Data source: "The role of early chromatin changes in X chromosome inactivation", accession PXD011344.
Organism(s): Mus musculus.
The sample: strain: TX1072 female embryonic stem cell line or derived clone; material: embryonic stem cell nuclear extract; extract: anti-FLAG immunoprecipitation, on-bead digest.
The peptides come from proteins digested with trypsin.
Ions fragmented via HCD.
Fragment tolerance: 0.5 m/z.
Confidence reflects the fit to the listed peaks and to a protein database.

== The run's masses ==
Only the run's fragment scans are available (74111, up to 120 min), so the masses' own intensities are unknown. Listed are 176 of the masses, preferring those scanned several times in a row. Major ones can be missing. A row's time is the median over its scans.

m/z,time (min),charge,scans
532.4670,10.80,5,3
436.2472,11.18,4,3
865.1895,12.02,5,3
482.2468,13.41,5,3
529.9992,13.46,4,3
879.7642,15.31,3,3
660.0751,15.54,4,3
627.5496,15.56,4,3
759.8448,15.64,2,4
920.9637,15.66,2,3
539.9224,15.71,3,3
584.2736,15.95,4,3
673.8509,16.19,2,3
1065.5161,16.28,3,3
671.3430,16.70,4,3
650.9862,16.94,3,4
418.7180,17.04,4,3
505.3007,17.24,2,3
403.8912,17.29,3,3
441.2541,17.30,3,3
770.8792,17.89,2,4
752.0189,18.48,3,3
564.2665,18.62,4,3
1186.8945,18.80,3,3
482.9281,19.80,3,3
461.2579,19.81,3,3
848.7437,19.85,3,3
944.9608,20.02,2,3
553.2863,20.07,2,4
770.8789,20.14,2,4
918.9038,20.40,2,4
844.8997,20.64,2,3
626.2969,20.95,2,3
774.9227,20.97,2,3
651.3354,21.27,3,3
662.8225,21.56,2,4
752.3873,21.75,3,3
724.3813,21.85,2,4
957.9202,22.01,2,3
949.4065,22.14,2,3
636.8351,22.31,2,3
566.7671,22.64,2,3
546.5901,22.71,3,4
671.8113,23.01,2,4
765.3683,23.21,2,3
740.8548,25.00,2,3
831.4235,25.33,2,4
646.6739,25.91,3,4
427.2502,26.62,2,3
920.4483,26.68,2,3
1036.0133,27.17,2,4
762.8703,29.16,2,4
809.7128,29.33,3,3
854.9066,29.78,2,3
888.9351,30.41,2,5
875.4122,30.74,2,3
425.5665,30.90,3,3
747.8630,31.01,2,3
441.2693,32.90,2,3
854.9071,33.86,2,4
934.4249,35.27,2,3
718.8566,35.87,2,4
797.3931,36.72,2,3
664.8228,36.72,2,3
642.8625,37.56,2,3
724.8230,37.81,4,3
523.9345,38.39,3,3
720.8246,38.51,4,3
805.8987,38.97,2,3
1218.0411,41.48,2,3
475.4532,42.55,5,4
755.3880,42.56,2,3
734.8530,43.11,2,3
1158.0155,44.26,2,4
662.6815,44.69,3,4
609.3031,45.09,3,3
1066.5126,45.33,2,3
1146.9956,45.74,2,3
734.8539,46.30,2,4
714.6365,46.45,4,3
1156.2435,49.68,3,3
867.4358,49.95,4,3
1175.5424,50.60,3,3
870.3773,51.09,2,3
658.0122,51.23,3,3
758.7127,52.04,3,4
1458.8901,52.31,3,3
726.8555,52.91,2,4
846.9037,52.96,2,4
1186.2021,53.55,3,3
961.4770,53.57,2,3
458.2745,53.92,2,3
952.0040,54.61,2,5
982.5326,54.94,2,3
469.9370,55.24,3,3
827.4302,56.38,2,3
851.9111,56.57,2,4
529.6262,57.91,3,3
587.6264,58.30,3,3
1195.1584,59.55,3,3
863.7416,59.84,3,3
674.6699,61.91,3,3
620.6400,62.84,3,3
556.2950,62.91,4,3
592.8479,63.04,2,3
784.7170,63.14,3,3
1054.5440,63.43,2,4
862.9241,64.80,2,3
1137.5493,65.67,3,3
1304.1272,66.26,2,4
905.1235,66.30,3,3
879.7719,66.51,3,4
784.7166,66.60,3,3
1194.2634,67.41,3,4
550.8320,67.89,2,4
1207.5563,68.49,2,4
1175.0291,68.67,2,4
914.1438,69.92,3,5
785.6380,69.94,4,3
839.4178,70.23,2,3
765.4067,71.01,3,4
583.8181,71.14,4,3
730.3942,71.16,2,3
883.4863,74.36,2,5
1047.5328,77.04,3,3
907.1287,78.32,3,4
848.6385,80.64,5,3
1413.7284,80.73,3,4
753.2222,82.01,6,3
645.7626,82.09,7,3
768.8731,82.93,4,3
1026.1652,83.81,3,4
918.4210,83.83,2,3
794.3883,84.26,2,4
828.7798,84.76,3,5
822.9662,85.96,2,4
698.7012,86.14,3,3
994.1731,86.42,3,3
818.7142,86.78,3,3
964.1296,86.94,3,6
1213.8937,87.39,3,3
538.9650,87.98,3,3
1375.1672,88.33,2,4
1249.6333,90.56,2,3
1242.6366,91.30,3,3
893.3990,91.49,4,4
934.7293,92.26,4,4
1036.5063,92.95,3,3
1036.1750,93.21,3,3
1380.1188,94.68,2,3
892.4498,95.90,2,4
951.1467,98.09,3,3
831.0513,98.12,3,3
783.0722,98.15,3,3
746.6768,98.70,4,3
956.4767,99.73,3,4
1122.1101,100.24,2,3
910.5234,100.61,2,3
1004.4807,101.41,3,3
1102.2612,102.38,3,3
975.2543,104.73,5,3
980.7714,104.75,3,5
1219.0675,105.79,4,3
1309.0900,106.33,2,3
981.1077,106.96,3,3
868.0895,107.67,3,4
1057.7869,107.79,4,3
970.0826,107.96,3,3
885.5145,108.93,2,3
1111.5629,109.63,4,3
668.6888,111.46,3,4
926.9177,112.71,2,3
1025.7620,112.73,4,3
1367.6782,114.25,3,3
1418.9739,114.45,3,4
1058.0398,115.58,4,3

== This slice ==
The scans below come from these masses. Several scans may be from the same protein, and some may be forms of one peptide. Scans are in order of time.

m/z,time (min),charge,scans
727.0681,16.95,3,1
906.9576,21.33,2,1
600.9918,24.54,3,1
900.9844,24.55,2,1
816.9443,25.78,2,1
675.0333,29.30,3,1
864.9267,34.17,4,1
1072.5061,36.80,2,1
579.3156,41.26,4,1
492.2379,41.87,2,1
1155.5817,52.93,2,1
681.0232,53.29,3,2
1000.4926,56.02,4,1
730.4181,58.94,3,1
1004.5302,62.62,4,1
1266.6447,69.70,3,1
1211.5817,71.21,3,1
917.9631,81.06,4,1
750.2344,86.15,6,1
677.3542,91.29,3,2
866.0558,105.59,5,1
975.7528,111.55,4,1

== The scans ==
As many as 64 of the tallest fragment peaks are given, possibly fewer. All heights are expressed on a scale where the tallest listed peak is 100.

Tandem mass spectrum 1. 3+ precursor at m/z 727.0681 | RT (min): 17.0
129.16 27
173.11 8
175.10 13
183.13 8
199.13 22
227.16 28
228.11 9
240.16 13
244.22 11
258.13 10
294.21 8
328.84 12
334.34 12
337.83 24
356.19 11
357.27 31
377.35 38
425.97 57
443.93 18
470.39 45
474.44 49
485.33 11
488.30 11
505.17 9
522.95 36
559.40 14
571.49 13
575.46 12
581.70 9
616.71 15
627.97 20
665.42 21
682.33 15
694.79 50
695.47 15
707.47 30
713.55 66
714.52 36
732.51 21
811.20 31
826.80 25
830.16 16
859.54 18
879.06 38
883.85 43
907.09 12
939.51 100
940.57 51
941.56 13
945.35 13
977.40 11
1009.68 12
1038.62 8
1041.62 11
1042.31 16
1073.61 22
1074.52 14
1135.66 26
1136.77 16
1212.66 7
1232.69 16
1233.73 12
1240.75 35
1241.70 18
Proposed peptide: LKSTEPPPPPPVPEPANAGKR - 99%
Fragment annotation: 175.10: y1+; 713.55: y7+; 357.27: y7++; 939.51: y9+; 1038.62: y10+; 1135.66: y11+; 1232.69: y12+; 665.42: y13++; 811.20: y16++; 559.40: b5+; 328.84: b6++; 377.35: b7++; 425.97: b8++; 474.44: b9++; 522.95: b10++; 571.49: b11++; 1240.75: b12+; 695.47: y7-H2O+; 1212.66: a12+; 714.52: y7+ 13C; 940.57: y9+ 13C; 1136.77: y11+ 13C; 1233.73: y12+ 13C; 1241.70: b12+ 13C

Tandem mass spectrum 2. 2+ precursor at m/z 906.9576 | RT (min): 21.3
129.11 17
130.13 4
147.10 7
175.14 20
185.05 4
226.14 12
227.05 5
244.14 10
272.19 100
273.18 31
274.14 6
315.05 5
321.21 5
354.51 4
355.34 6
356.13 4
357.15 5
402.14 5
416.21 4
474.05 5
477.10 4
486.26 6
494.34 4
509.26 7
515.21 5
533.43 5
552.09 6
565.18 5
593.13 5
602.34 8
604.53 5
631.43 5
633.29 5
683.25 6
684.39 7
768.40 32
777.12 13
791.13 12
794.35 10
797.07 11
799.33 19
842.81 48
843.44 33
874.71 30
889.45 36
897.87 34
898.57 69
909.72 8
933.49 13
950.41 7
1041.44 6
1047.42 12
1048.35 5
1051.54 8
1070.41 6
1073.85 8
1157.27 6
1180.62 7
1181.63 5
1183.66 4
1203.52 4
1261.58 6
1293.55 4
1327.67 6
Proposed peptide: KPEMFETAIKESTSSK - 99%
Fragment annotation: 147.10: y1+; 321.21: y3+; 509.26: y5+; 950.41: y9+; 1051.54: y10+; 1180.62: y11+; 1327.67: y12+; 794.35: y14++; 842.81: y15++; 226.14: b2+; 355.34: b3+; 486.26: b4+; 633.29: b5+; 1047.42: b9+; 129.11: y1-H2O+; 933.49: y9-NH3+; 897.87: p-H2O++; 1048.35: b9+ 13C; 1181.63: y11+ 13C

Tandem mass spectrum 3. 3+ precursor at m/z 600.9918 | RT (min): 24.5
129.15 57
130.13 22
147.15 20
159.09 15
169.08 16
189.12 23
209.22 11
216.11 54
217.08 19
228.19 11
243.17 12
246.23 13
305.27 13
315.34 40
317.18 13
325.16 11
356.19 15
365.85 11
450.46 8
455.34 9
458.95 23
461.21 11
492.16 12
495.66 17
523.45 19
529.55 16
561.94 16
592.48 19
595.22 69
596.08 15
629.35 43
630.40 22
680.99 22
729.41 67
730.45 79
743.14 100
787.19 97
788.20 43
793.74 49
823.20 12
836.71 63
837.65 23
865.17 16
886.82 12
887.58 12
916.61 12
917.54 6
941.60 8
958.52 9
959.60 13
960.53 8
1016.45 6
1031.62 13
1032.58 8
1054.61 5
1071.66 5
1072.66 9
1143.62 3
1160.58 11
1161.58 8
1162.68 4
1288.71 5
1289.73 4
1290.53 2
Proposed peptide: TNTPVKEDWNVRITK - 99%
Fragment annotation: 147.15: y1+; 730.45: y6+; 365.85: y6++; 916.61: y7+; 458.95: y7++; 1031.62: y8+; 1160.58: y9+; 1288.71: y10+; 743.14: y12++; 793.74: y13++; 529.55: y13+++; 216.11: b2+; 317.18: b3+; 1071.66: b9+; 129.15: y1-H2O+; 1143.62: y9-NH3+; 1054.61: b9-NH3+; 595.22: p-H2O+++; 159.09: immonium W; 917.54: y7+ 13C; 1032.58: y8+ 13C; 1161.58: y9+ 13C; 1289.73: y10+ 13C

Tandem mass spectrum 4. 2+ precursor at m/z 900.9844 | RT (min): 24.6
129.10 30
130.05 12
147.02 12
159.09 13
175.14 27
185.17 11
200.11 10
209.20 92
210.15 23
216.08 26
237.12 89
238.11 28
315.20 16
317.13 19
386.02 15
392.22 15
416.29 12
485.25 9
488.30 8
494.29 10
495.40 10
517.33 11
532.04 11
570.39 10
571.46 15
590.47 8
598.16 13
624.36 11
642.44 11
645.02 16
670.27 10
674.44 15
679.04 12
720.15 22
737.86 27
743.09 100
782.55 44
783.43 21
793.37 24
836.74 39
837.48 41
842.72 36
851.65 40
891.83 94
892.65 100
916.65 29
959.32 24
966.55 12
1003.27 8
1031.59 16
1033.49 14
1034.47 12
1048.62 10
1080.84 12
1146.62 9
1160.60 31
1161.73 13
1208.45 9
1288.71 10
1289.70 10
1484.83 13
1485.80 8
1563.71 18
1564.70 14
The same neutral mass as scan 3, in a different charge state and at about the same time. The peaks in common include that scan's b3+, y1+, y7+, y8+, y9+, y10+, y12++ and y13++.
Proposed peptide: TNTPVKEDWNVRITK - 99%
Fragment annotation: 147.02: y1+; 517.33: y4+; 916.65: y7+; 1031.59: y8+; 1160.60: y9+; 1288.71: y10+; 645.02: y10++; 1484.83: y12+; 743.09: y12++; 793.37: y13++; 216.08: b2+; 317.13: b3+; 129.10: y1-H2O+; 624.36: b6-NH3+; 485.25: a5+; 891.83: p-H2O++; 159.09: immonium W; 1161.73: y9+ 13C; 1289.70: y10+ 13C; 1485.80: y12+ 13C

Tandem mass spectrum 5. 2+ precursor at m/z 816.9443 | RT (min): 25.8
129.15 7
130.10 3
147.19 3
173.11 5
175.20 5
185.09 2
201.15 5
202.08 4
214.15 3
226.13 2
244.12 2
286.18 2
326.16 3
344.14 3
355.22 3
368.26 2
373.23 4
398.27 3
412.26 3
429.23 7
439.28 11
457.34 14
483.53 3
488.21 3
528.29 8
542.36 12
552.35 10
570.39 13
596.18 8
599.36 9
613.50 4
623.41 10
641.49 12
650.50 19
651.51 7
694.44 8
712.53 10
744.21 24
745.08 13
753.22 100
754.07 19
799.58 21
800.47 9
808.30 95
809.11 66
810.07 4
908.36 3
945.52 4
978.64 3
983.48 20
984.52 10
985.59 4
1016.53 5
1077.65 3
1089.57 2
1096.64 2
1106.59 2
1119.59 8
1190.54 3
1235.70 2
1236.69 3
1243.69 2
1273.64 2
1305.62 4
Proposed peptide: QLREQVNDLFSRK - 99%
Fragment annotation: 147.19: y1+; 650.50: y5+; 978.64: y8+; 1106.59: y9+; 1235.70: y10+; 753.22: y12++; 398.27: b3+; 983.48: b8+; 1096.64: b9+; 1243.69: b10+; 129.15: y1-H2O+; 286.18: y2-NH3+; 373.23: y3-NH3+; 1089.57: y9-NH3+; 214.15: a2+; 744.21: b12++ or y12-H2O++; 808.30: p-H2O++; 651.51: y5+ 13C; 984.52: b8+ 13C

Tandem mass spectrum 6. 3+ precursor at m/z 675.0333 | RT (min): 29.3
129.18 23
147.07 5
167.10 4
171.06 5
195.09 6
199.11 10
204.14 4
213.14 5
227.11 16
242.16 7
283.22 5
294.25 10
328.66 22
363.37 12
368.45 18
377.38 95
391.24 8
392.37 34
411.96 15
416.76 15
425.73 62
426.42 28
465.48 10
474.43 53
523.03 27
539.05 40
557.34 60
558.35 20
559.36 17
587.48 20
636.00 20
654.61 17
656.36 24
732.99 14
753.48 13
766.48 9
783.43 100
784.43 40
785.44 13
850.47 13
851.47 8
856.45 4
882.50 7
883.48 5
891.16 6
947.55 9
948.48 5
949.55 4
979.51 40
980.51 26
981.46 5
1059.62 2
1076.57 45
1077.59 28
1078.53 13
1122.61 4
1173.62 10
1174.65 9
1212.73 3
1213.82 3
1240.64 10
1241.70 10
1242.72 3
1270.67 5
Compared with scan 1, the neutral mass is about 156.10 Da lighter. The peaks in common include scan 1's b6++, b7++, b8++, b9++, b10++ and b12+. Moved by the same mass: that scan's y7+ to 557.34 (y6+ here), y9+ to 783.43 (y8+ here), y10+ to 882.50 (y9+ here), y11+ to 979.51 (y10+ here), y12+ to 1076.57 (y11+ here).
Proposed peptide: LKSTEPPPPPPVPEPANAGK - 99%
Fragment annotation: 147.07: y1+; 204.14: y2+; 195.09: y4++; 557.34: y6+; 783.43: y8+; 392.37: y8++; 882.50: y9+; 979.51: y10+; 1076.57: y11+; 539.05: y11++; 1173.62: y12+; 587.48: y12++; 1270.67: y13+; 636.00: y13++; 732.99: y15++; 242.16: b2+; 656.36: b6+; 328.66: b6++; 753.48: b7+; 377.38: b7++; 850.47: b8+; 425.73: b8++; 947.55: b9+; 474.43: b9++; 523.03: b10++; 1240.64: b12+; 766.48: y8-NH3+; 1059.62: y11-NH3+; 558.35: y6+ 13C; 784.43: y8+ 13C; 851.47: b8+ 13C; 883.48: y9+ 13C; 948.48: b9+ 13C; 980.51: y10+ 13C; 1077.59: y11+ 13C; 1174.65: y12+ 13C; 1241.70: b12+ 13C

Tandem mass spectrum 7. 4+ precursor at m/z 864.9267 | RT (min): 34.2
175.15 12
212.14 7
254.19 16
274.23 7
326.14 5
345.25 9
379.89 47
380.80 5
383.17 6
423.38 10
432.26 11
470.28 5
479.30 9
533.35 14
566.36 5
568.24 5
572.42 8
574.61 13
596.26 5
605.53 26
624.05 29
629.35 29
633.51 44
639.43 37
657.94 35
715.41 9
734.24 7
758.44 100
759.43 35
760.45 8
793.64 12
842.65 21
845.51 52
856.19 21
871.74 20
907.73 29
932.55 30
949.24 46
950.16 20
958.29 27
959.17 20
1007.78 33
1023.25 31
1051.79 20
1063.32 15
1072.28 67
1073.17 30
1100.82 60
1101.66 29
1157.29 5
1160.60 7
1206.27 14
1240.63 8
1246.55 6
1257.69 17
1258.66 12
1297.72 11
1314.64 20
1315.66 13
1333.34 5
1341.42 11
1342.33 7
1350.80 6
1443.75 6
Proposed peptide: RPRS(+79.97)PGSNSKVPEIEVTVEGPNNSSPQTSAVR - 60%; RPRSPGSNS(+79.97)KVPEIEVTVEGPNNSSPQTSAVR - 15%; RPRSPGS(+79.97)NSKVPEIEVTVEGPNNSSPQTSAVR - 15%
Localization is not certain.
Fragment annotation under the best match: 175.15: y1+; 274.23: y2+; 345.25: y3+; 432.26: y4+; 533.35: y5+; 758.44: y7+; 379.89: y7++; 845.51: y8+; 423.38: y8++; 1160.60: y11+; 1257.69: y12+; 629.35: y12++; 1314.64: y13+; 657.94: y13++; 1443.75: y14+; 254.19: b2+; 574.61: b10++; 1246.55: b11+; 624.05: b11++; 793.64: b14++; 907.73: b16++; 605.53: b16+++; 958.29: b17++; 1007.78: b18++; 1072.28: b19++; 715.41: b19+++; 1100.82: b20++; 1206.27: b22++; 1240.63: y12-NH3+; 479.30: b4-H3PO4+; 633.51: b6-H3PO4+; 949.24: b17-H2O++; 1023.25: b19-H3PO4++; 1063.32: b19-H2O++; 1051.79: b20-H3PO4++; 1157.29: b22-H3PO4++; 1341.42: b25-H2O++; 639.43: b17+++ or b18-H3PO4+++; 842.65: y24+++ or b23+++; 871.74: b24+++ or y17++; 932.55: y9+ or b8+; 1297.72: b24-H2O++ or y13-NH3+; 759.43: y7+ 13C; 1258.66: y12+ 13C; 1315.66: y13+ 13C

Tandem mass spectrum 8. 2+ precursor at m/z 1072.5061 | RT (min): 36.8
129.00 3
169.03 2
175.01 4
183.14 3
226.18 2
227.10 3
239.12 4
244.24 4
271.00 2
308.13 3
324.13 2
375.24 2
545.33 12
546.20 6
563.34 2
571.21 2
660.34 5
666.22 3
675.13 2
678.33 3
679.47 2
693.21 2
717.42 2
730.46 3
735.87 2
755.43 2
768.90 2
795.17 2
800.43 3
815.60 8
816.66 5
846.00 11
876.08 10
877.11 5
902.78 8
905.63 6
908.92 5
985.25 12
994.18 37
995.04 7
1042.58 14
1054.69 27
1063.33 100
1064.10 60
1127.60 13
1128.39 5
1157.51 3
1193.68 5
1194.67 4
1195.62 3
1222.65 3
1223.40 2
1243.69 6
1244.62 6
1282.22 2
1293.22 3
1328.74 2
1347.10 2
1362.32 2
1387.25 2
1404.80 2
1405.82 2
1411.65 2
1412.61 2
Proposed peptide: GAMTSSMERDFGRGDIGLSR via the M+1 peak - 75%
Fragment annotation: 175.01: y1+; 375.24: y3+; 545.33: y5+; 660.34: y6+; 717.42: y7+; 675.13: y12++; 129.00: b2+; 666.22: b7+; 985.25: b19++; 244.24: y2-H2O+; 876.08: b17-H2O++; 1063.33: p-H2O++

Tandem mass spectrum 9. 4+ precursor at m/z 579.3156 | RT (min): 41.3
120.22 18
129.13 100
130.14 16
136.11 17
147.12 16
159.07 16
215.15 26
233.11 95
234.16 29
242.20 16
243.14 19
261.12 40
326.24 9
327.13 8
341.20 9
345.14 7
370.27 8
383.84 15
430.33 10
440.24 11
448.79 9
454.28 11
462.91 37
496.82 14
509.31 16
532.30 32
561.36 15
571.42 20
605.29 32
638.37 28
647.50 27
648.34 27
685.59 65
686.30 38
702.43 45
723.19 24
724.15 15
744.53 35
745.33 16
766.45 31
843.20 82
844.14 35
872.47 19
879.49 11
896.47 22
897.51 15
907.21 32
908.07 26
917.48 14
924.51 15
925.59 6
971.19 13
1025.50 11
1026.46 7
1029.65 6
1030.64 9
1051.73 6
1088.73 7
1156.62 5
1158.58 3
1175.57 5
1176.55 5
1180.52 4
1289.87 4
Compared with scan 2, the neutral mass is about 501.33 Da heavier. Shared peaks include that scan's y1+, y5+, y10+, y11+ and y15++.
Proposed peptide: FIIKKPEMFETAIKESTSSK - 99%
Fragment annotation: 147.12: y1+; 509.31: y5+; 638.37: y6+; 766.45: y7+; 383.84: y7++; 879.49: y8+; 440.24: y8++; 1051.73: y10+; 1180.52: y11+; 843.20: y15++; 907.21: y16++; 605.29: y16+++; 971.19: y17++; 685.59: y18+++; 723.19: y19+++; 261.12: b2+; 129.13: y1-H2O+; 243.14: b2-H2O+; 233.11: a2+; 120.22: immonium F

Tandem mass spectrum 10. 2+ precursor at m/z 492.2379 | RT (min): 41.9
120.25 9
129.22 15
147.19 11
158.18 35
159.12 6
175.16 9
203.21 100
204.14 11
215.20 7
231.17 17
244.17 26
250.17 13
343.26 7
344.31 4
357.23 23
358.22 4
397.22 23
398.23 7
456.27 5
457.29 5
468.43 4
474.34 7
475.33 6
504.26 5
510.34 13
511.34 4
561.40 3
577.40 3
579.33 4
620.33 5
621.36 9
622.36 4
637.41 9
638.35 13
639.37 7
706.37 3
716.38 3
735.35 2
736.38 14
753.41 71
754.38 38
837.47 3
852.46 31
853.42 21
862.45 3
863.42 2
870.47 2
Proposed peptide: MVDQLFCK - 99%
Fragment annotation: 147.19: y1+; 250.17: y2+; 397.22: y3+; 510.34: y4+; 638.35: y5+; 753.41: y6+; 852.46: y7+; 231.17: b2+; 474.34: b4+; 837.47: b7+; 129.22: y1-H2O+; 620.33: y5-H2O+; 621.36: y5-NH3+; 735.35: y6-H2O+; 736.38: y6-NH3+; 456.27: b4-H2O+; 457.29: b4-NH3+; 716.38: b6-H2O+; 203.21: a2+; 706.37: a6+; 120.25: immonium F; 398.23: y3+ 13C; 511.34: y4+ 13C; 622.36: y5-NH3+ 13C; 639.37: y5+ 13C; 754.38: y6+ 13C; 853.42: y7+ 13C

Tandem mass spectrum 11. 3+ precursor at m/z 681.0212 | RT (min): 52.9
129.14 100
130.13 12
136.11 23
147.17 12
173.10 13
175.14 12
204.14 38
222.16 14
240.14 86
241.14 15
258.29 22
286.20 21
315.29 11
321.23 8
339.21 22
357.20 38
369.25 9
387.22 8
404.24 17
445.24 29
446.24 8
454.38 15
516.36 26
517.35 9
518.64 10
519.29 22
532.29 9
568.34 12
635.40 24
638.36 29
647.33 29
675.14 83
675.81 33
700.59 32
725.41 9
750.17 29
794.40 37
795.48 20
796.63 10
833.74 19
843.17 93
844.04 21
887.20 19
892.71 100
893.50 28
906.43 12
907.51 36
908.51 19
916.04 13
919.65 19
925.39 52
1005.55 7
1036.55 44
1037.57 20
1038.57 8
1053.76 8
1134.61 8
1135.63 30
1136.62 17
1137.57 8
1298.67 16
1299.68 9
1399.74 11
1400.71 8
Proposed peptide: EKVGEVTYVELFKDAEGK - 99%
Fragment annotation: 147.17: y1+; 204.14: y2+; 404.24: y4+; 519.29: y5+; 647.33: y6+; 794.40: y7+; 907.51: y8+; 1036.55: y9+; 518.64: y9++; 1135.63: y10+; 1298.67: y11+; 1399.74: y12+; 700.59: y12++; 750.17: y13++; 843.17: y15++; 892.71: y16++; 638.36: y17+++; 258.29: b2+; 357.20: b3+; 906.43: b8+; 1005.55: b9+; 1134.61: b10+; 919.65: b16++; 129.14: y1-H2O+; 387.22: y4-NH3+; 240.14: b2-H2O+; 339.21: b3-H2O+; 725.41: b7-H2O+; 675.14: p-H2O+++; 136.11: immonium Y; 795.48: y7+ 13C; 908.51: y8+ 13C; 1037.57: y9+ 13C; 1136.62: y10+ 13C; 1299.68: y11+ 13C; 1400.71: y12+ 13C

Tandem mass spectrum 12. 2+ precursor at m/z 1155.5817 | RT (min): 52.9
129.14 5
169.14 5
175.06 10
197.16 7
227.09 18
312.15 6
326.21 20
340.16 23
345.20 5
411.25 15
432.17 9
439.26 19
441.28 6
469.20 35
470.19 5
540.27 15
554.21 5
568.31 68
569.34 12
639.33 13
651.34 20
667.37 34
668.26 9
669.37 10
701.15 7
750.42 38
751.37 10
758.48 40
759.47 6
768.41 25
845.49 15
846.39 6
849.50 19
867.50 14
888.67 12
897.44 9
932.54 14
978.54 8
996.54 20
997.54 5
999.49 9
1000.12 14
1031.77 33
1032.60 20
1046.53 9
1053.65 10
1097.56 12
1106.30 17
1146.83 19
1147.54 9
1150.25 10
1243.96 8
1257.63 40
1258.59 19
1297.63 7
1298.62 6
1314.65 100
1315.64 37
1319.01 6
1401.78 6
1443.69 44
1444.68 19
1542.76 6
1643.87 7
Proposed peptide: VPEIEVTVEGPNNSSPQTSAVR - 99%
Fragment annotation: 175.06: y1+; 345.20: y3+; 432.17: y4+; 758.48: y7+; 845.49: y8+; 932.54: y9+; 1046.53: y10+; 1257.63: y12+; 1314.65: y13+; 1443.69: y14+; 1542.76: y15+; 1643.87: y16+; 1106.30: y21++; 197.16: b2+; 326.21: b3+; 439.26: b4+; 568.31: b5+; 667.37: b6+; 768.41: b7+; 867.50: b8+; 996.54: b9+; 1053.65: b10+; 1297.63: y13-NH3+; 750.42: b7-H2O+; 849.50: b8-H2O+; 978.54: b9-H2O+; 169.14: a2+; 411.25: a4+; 540.27: a5+; 639.33: a6+; 1146.83: p-H2O++; 1147.54: p-NH3++; 569.34: b5+ 13C; 668.26: b6+ 13C; 751.37: b7-H2O+ 13C; 759.47: y7+ 13C; 846.39: y8+ 13C; 997.54: b9+ 13C; 1258.59: y12+ 13C; 1298.62: y13-NH3+ 13C; 1315.64: y13+ 13C; 1444.68: y14+ 13C

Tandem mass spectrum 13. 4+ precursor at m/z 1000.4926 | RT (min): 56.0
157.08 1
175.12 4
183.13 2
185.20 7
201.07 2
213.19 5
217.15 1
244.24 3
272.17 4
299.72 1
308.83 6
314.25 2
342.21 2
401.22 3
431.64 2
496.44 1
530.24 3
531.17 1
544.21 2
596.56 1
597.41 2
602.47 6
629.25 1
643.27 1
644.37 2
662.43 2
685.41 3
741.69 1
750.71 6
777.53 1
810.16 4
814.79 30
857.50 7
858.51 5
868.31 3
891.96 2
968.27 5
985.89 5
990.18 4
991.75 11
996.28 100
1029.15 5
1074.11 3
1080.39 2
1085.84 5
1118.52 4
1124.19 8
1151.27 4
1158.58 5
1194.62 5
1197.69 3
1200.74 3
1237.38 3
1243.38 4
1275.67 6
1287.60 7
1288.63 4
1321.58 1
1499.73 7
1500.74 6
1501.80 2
Proposed peptide: NSPMTISRLLLEEDSQSTEPSPGLNSSHKAM(+15.99)SASKPR - 75%; NSPM(+15.99)TISRLLLEEDSQSTEPSPGLNSSHKAMSASKPR - 10%
Localization is not certain.
Fragment annotation under the best match: 175.12: y1+; 272.17: y2+; 244.24: y4++; 991.75: y9+; 644.37: b6+; 1158.58: b21++; 1197.69: y11-H2O+; 996.28: p-H2O++++

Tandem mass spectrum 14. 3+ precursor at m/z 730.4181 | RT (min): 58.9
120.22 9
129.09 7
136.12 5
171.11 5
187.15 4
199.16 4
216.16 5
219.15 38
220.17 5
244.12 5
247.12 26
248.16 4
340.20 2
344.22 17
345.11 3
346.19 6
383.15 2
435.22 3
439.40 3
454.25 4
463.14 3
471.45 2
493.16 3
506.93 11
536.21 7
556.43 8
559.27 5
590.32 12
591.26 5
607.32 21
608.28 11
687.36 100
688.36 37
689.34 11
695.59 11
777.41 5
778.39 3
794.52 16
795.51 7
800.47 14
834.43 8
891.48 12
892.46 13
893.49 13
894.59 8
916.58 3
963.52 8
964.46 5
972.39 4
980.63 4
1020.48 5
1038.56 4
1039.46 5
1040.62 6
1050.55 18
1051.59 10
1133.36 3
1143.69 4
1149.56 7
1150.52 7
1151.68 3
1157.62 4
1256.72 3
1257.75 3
Proposed peptide: FVVKKPELVVSYLPPGMASK - 99%
Fragment annotation: 493.16: y5+; 590.32: y6+; 687.36: y7+; 344.22: y7++; 800.47: y8+; 963.52: y9+; 1050.55: y10+; 1149.56: y11+; 794.52: y15++; 247.12: b2+; 346.19: b3+; 471.45: b8++; 1040.62: b9+; 695.59: b12++; 129.09: y1-H2O+; 216.16: y2-H2O+; 219.15: a2+; 120.22: immonium F; 136.12: immonium Y; 591.26: y6+ 13C; 688.36: y7+ 13C; 964.46: y9+ 13C; 1051.59: y10+ 13C; 1150.52: y11+ 13C

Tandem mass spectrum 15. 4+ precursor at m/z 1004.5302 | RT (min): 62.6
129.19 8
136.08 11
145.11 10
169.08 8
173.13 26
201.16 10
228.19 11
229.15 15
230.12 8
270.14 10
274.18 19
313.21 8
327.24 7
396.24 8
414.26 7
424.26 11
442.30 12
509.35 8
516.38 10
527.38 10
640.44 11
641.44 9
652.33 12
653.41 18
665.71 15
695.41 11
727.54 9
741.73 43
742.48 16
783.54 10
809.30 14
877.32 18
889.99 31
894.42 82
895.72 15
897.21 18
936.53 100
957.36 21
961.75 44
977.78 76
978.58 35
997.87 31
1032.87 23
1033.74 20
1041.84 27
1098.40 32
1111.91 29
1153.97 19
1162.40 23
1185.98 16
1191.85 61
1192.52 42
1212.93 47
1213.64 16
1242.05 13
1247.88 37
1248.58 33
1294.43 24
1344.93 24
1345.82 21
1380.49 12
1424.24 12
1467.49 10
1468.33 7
Proposed peptide: TATPAPSQTLISSATYTQIQPHSLIQQ(+0.98)QQQIHLQQK - 15%; TATPAPSQTLISSATYTQIQPHSLIQQQ(+0.98)QQIHLQQK - 10%; TATPAPSQTLISSATYTQIQ(+0.98)PHSLIQQQQQIHLQQK - 10%; TATPAPSQTLISSATYTQIQPHSLIQQQQ(+0.98)QIHLQQK - 10%
Localization is not certain.
Fragment annotation under the best match: 516.38: y4+; 653.41: y5+; 327.24: y5++; 894.42: y7+; 640.44: y10++; 1098.40: y18++; 1212.93: y20++; 809.30: y20+++; 897.21: y22+++; 173.13: b2+; 274.18: b3+; 442.30: b5+; 1191.85: b23++; 1248.58: b24++; 129.19: y1-H2O+; 424.26: b5-H2O+; 145.11: a2+; 414.26: a5+; 1424.24: y24++ or b27-H2O++; 136.08: immonium Y

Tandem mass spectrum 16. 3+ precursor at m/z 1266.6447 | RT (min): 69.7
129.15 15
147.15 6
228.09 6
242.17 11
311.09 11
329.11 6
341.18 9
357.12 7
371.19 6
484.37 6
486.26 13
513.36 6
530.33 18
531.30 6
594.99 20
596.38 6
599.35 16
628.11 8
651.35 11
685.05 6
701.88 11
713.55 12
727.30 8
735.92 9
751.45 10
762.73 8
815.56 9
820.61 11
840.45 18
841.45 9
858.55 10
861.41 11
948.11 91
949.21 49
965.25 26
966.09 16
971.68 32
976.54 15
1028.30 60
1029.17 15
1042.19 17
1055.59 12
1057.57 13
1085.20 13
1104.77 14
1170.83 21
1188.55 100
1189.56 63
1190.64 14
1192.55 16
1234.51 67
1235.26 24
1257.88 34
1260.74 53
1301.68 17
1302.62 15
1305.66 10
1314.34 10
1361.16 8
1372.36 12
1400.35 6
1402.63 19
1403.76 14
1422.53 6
Proposed peptide: KINSSPNVNTTASGVEDLNIIQVTIPDDDNERLSK via the M+1 peak - 55%; KINSSPNVNTTASGVEDLN(+0.98)IIQVTIPDDDNERLSK - 15%; KINSSPNVNTTASGVEDLNIIQ(+0.98)VTIPDDDNERLSK - 5%
Fragment annotation under the best match: 147.15: y1+; 861.41: y7+; 976.54: y8+; 1188.55: y10+; 594.99: y10++; 1301.68: y11+; 1402.63: y12+; 701.88: y12++; 751.45: y13++; 815.56: y14++; 1042.19: y18++; 1422.53: y26++; 1057.57: y29+++; 242.17: b2+; 530.33: b5+; 371.19: b7++; 840.45: b8+; 1055.59: b10+; 735.92: b15++; 971.68: b19++; 1028.30: b20++; 1305.66: b25++; 129.15: y1-H2O+; 329.11: y3-H2O+; 486.26: y4-NH3+; 513.36: b5-NH3+; 599.35: a6+; 531.30: b5+ 13C; 841.45: b8+ 13C; 1189.56: y10+ 13C; 1302.62: y11+ 13C; 1403.76: y12+ 13C

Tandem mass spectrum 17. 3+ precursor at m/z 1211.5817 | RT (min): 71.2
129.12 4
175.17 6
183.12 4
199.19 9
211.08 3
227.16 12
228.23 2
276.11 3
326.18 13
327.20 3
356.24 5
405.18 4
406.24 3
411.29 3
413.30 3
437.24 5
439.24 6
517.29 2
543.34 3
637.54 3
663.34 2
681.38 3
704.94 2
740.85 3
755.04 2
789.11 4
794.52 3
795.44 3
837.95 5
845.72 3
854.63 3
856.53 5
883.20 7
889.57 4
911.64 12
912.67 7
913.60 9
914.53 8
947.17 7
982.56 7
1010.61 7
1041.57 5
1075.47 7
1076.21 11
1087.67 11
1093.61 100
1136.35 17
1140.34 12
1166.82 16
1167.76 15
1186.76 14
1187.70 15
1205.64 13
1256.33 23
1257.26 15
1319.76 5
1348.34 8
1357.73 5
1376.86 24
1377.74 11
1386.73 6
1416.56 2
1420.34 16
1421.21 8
Proposed peptide: LLEPLDLSGGDEDEGEAAGGPRGDNASPSPSGTPLVR - 99%
Fragment annotation: 175.17: y1+; 913.60: y9+; 1010.61: y10+; 854.63: y17++; 883.20: y18++; 911.64: y19++; 982.56: y21++; 1075.47: y23++; 1140.34: y24++; 1319.76: y27++; 1348.34: y28++; 1376.86: y29++; 1420.34: y30++; 1093.61: y34+++; 1136.35: y35+++; 227.16: b2+; 356.24: b3+; 681.38: b6+; 794.52: b7+; 663.34: b6-H2O+; 199.19: a2+; 1205.64: p-H2O+++

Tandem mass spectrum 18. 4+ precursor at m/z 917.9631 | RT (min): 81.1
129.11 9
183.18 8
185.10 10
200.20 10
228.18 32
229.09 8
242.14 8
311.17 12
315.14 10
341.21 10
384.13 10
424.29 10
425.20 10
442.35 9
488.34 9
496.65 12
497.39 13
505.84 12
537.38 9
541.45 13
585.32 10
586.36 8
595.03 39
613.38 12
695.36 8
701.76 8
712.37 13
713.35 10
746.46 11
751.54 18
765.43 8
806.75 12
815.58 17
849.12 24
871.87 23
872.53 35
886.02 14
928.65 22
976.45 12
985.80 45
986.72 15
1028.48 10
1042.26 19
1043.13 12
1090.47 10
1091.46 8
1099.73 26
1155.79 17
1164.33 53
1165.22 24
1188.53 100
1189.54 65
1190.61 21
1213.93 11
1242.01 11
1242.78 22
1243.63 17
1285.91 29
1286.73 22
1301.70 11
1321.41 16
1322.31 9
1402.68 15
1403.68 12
Proposed peptide: INSSPNVNTTASGVEDLNIIQVTIPDDDNERLSK - 99%
Fragment annotation: 746.46: y6+; 976.45: y8+; 1188.53: y10+; 595.03: y10++; 1301.70: y11+; 1402.68: y12+; 701.76: y12++; 751.54: y13++; 815.58: y14++; 928.65: y16++; 985.80: y17++; 1042.26: y18++; 1099.73: y19++; 1164.33: y20++; 1213.93: y21++; 1285.91: y23++; 1321.41: y24++; 228.18: b2+; 315.14: b3+; 613.38: b6+; 712.37: b7+; 1028.48: b10+; 129.11: y1-H2O+; 384.13: b4-H2O+; 695.36: b7-NH3+; 200.20: a2+; 585.32: a6+; 1189.54: y10+ 13C; 1403.68: y12+ 13C

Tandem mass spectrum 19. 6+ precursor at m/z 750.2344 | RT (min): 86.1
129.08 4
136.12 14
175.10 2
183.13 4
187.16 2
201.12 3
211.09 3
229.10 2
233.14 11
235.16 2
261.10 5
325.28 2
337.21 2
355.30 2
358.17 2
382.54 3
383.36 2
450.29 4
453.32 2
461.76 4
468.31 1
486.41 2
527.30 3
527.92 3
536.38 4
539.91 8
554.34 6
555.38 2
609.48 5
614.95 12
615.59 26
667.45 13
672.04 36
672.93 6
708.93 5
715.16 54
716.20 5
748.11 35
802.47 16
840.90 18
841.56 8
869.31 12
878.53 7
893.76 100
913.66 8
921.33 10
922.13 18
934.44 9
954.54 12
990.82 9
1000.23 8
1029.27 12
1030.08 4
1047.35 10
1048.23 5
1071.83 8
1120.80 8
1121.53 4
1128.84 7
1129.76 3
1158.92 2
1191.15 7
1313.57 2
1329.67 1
Proposed peptide: AKGPVTIPYPLFQSHVEDLYVEGLPEGIPFRRPSTYGIPR - 99%
Fragment annotation: 175.10: y1+; 922.13: y16++; 748.11: y20+++; 802.47: y21+++; 921.33: y24+++; 954.54: y25+++; 1000.23: y26+++; 1029.27: y27+++; 129.08: b3++; 453.32: b5+; 554.34: b6+; 667.45: b7+; 990.82: b18++; 1047.35: b19++; 1128.84: b20++; 183.13: b2-NH3+; 536.38: b6-H2O+; 229.10: a3+; 1071.83: y28+++ or y19++; 136.12: immonium Y; 555.38: b6+ 13C

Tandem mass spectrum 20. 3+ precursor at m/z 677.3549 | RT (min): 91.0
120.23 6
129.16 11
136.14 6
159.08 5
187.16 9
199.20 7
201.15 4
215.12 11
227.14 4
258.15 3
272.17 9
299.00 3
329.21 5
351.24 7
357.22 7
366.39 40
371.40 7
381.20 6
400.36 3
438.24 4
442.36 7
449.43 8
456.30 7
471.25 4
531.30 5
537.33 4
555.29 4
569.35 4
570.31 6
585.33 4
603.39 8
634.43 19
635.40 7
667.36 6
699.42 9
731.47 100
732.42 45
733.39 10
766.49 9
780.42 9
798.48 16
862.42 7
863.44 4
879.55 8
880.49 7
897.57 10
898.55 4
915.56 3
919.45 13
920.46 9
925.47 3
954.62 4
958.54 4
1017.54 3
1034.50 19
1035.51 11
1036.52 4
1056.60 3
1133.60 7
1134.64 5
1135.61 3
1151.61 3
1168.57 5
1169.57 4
Proposed peptide: ITINPGCVVVDGMPPGVSFK - 99%
Fragment annotation: 381.20: y3+; 537.33: y5+; 634.43: y6+; 731.47: y7+; 366.39: y7++; 862.42: y8+; 919.45: y9+; 1034.50: y10+; 1133.60: y11+; 215.12: b2+; 442.36: b4+; 699.42: b7+; 798.48: b8+; 897.57: b9+; 449.43: b9++; 1168.57: b12+; 129.16: y1-H2O+; 1017.54: y10-NH3+; 780.42: b8-H2O+; 879.55: b9-H2O+; 1151.61: b12-NH3+; 187.16: a2+; 120.23: immonium F; 635.40: y6+ 13C; 732.42: y7+ 13C; 863.44: y8+ 13C; 898.55: b9+ 13C; 920.46: y9+ 13C; 1035.51: y10+ 13C; 1134.64: y11+ 13C; 1169.57: b12+ 13C

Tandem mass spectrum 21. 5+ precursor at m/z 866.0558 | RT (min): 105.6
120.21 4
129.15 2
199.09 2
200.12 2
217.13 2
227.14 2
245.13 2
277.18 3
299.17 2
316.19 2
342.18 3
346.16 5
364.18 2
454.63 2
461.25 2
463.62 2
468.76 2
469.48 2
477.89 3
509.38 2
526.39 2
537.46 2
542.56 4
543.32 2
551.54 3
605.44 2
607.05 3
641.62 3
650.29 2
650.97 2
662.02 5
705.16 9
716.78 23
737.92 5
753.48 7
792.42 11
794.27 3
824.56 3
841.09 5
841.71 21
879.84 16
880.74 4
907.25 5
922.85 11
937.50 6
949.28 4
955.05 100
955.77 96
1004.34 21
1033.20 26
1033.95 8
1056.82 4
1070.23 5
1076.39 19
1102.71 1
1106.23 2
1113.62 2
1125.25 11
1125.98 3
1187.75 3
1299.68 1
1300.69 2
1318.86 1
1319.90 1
Proposed peptide: QAVKVPFALFESFPEDFYVEGLPEGVPFRRPSTFGIPR - 98%
Fragment annotation: 346.16: y6++; 794.27: y14++; 907.25: y16++; 1056.82: y19++; 705.16: y19+++; 1106.23: y20++; 1187.75: y21++; 792.42: y21+++; 879.84: y23+++; 922.85: y24+++; 955.05: y25+++; 1004.34: y26+++; 1033.20: y27+++; 1125.25: y29+++; 526.39: b5+; 841.71: b8+; 551.54: b10++; 509.38: b5-NH3+; 824.56: b8-NH3+; 120.21: immonium F

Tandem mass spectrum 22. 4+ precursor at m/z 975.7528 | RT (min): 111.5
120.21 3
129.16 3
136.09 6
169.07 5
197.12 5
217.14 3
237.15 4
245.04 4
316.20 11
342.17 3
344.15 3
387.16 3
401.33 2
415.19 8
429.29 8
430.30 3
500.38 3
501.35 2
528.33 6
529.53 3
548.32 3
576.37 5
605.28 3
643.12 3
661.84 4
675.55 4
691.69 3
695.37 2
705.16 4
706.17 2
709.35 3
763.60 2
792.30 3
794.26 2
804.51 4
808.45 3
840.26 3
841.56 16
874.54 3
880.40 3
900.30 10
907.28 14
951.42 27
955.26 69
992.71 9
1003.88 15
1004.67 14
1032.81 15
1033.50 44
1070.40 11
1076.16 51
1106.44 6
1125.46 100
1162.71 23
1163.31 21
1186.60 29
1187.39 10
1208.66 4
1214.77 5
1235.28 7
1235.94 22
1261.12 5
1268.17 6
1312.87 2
Compared with scan 21, the neutral mass is about 426.26 Da lighter. Shared peaks include scan 21's y16++ and y27+++. Moved by the same mass: scan 21's b8+ to 415.19 (b4+ here).
Proposed peptide: VPFALFESFPEDFYVEGLPEGVPFRRPSTFGIPR - 99%
Fragment annotation: 874.54: y8+; 1186.60: y10+; 907.28: y16++; 1261.12: y22++; 841.56: y22+++; 1032.81: y27+++; 1076.16: y28+++; 1162.71: y30+++; 197.12: b2+; 344.15: b3+; 415.19: b4+; 528.33: b5+; 675.55: b6+; 804.51: b7+; 1235.94: b22++; 169.07: a2+; 316.20: a3+; 955.26: y25+++ or y17-NH3++; 120.21: immonium F; 136.09: immonium Y

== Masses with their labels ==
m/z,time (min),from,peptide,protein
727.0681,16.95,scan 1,LKSTEPPPPPPVPEPANAGKR,Gtf2i
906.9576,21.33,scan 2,KPEMFETAIKESTSSK,Gtf2i
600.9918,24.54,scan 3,TNTPVKEDWNVRITK,Gtf2i
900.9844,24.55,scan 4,TNTPVKEDWNVRITK,Gtf2i
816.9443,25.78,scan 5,QLREQVNDLFSRK,Gtf2i (or a close relative)
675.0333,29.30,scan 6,LKSTEPPPPPPVPEPANAGK,Gtf2i
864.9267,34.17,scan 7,RPRS(+79.97)PGSNSKVPEIEVTVEGPNNSSPQTSAVR (site uncertain),Gtf2i
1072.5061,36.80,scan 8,GAMTSSMERDFGRGDIGLSR via the M+1 peak (uncertain),"Myef2, if the peptide is right"
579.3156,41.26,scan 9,FIIKKPEMFETAIKESTSSK,Gtf2i
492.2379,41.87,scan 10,MVDQLFCK,Gtf2i
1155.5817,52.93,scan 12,VPEIEVTVEGPNNSSPQTSAVR,Gtf2i
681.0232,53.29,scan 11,EKVGEVTYVELFKDAEGK,Myef2
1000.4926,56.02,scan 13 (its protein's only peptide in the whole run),NSPMTISRLLLEEDSQSTEPSPGLNSSHKAM(+15.99)SASKPR (site uncertain),Terf2 (rests on one peptide)
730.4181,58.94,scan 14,FVVKKPELVVSYLPPGMASK,Gtf2i
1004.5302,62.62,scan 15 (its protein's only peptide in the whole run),TATPAPSQTLISSATYTQIQPHSLIQQ(+0.98)QQQIHLQQK (only a guess),"Phc1, if the peptide is right (rests on one peptide)"
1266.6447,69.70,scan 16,KINSSPNVNTTASGVEDLNIIQVTIPDDDNERLSK via the M+1 peak (uncertain),"Gtf2i, if the peptide is right"
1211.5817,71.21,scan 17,LLEPLDLSGGDEDEGEAAGGPRGDNASPSPSGTPLVR,Skic2
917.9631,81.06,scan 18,INSSPNVNTTASGVEDLNIIQVTIPDDDNERLSK,Gtf2i
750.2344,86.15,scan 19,AKGPVTIPYPLFQSHVEDLYVEGLPEGIPFRRPSTYGIPR,Gtf2i
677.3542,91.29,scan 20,ITINPGCVVVDGMPPGVSFK,Gtf2i
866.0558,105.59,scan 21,QAVKVPFALFESFPEDFYVEGLPEGVPFRRPSTFGIPR,Gtf2i
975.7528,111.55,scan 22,VPFALFESFPEDFYVEGLPEGVPFRRPSTFGIPR,Gtf2i

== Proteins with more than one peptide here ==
- Scans 1, 2, 3, 4, 5, 6, 7, 9, 10, 12, 14, 18, 19, 20, 21 and 22: 15 peptides of General transcription factor II-I (Gtf2i, Q9ESZ8). These scans cover residues 324-344, 379-418, 469-476, 556-570, 641-660, 671-702, 753-790, 803-822, 828-861, 867-879 and 897-916 of its 998 residues. 1 of the peptides could also come from a close relative. Scan 16 may belong here too.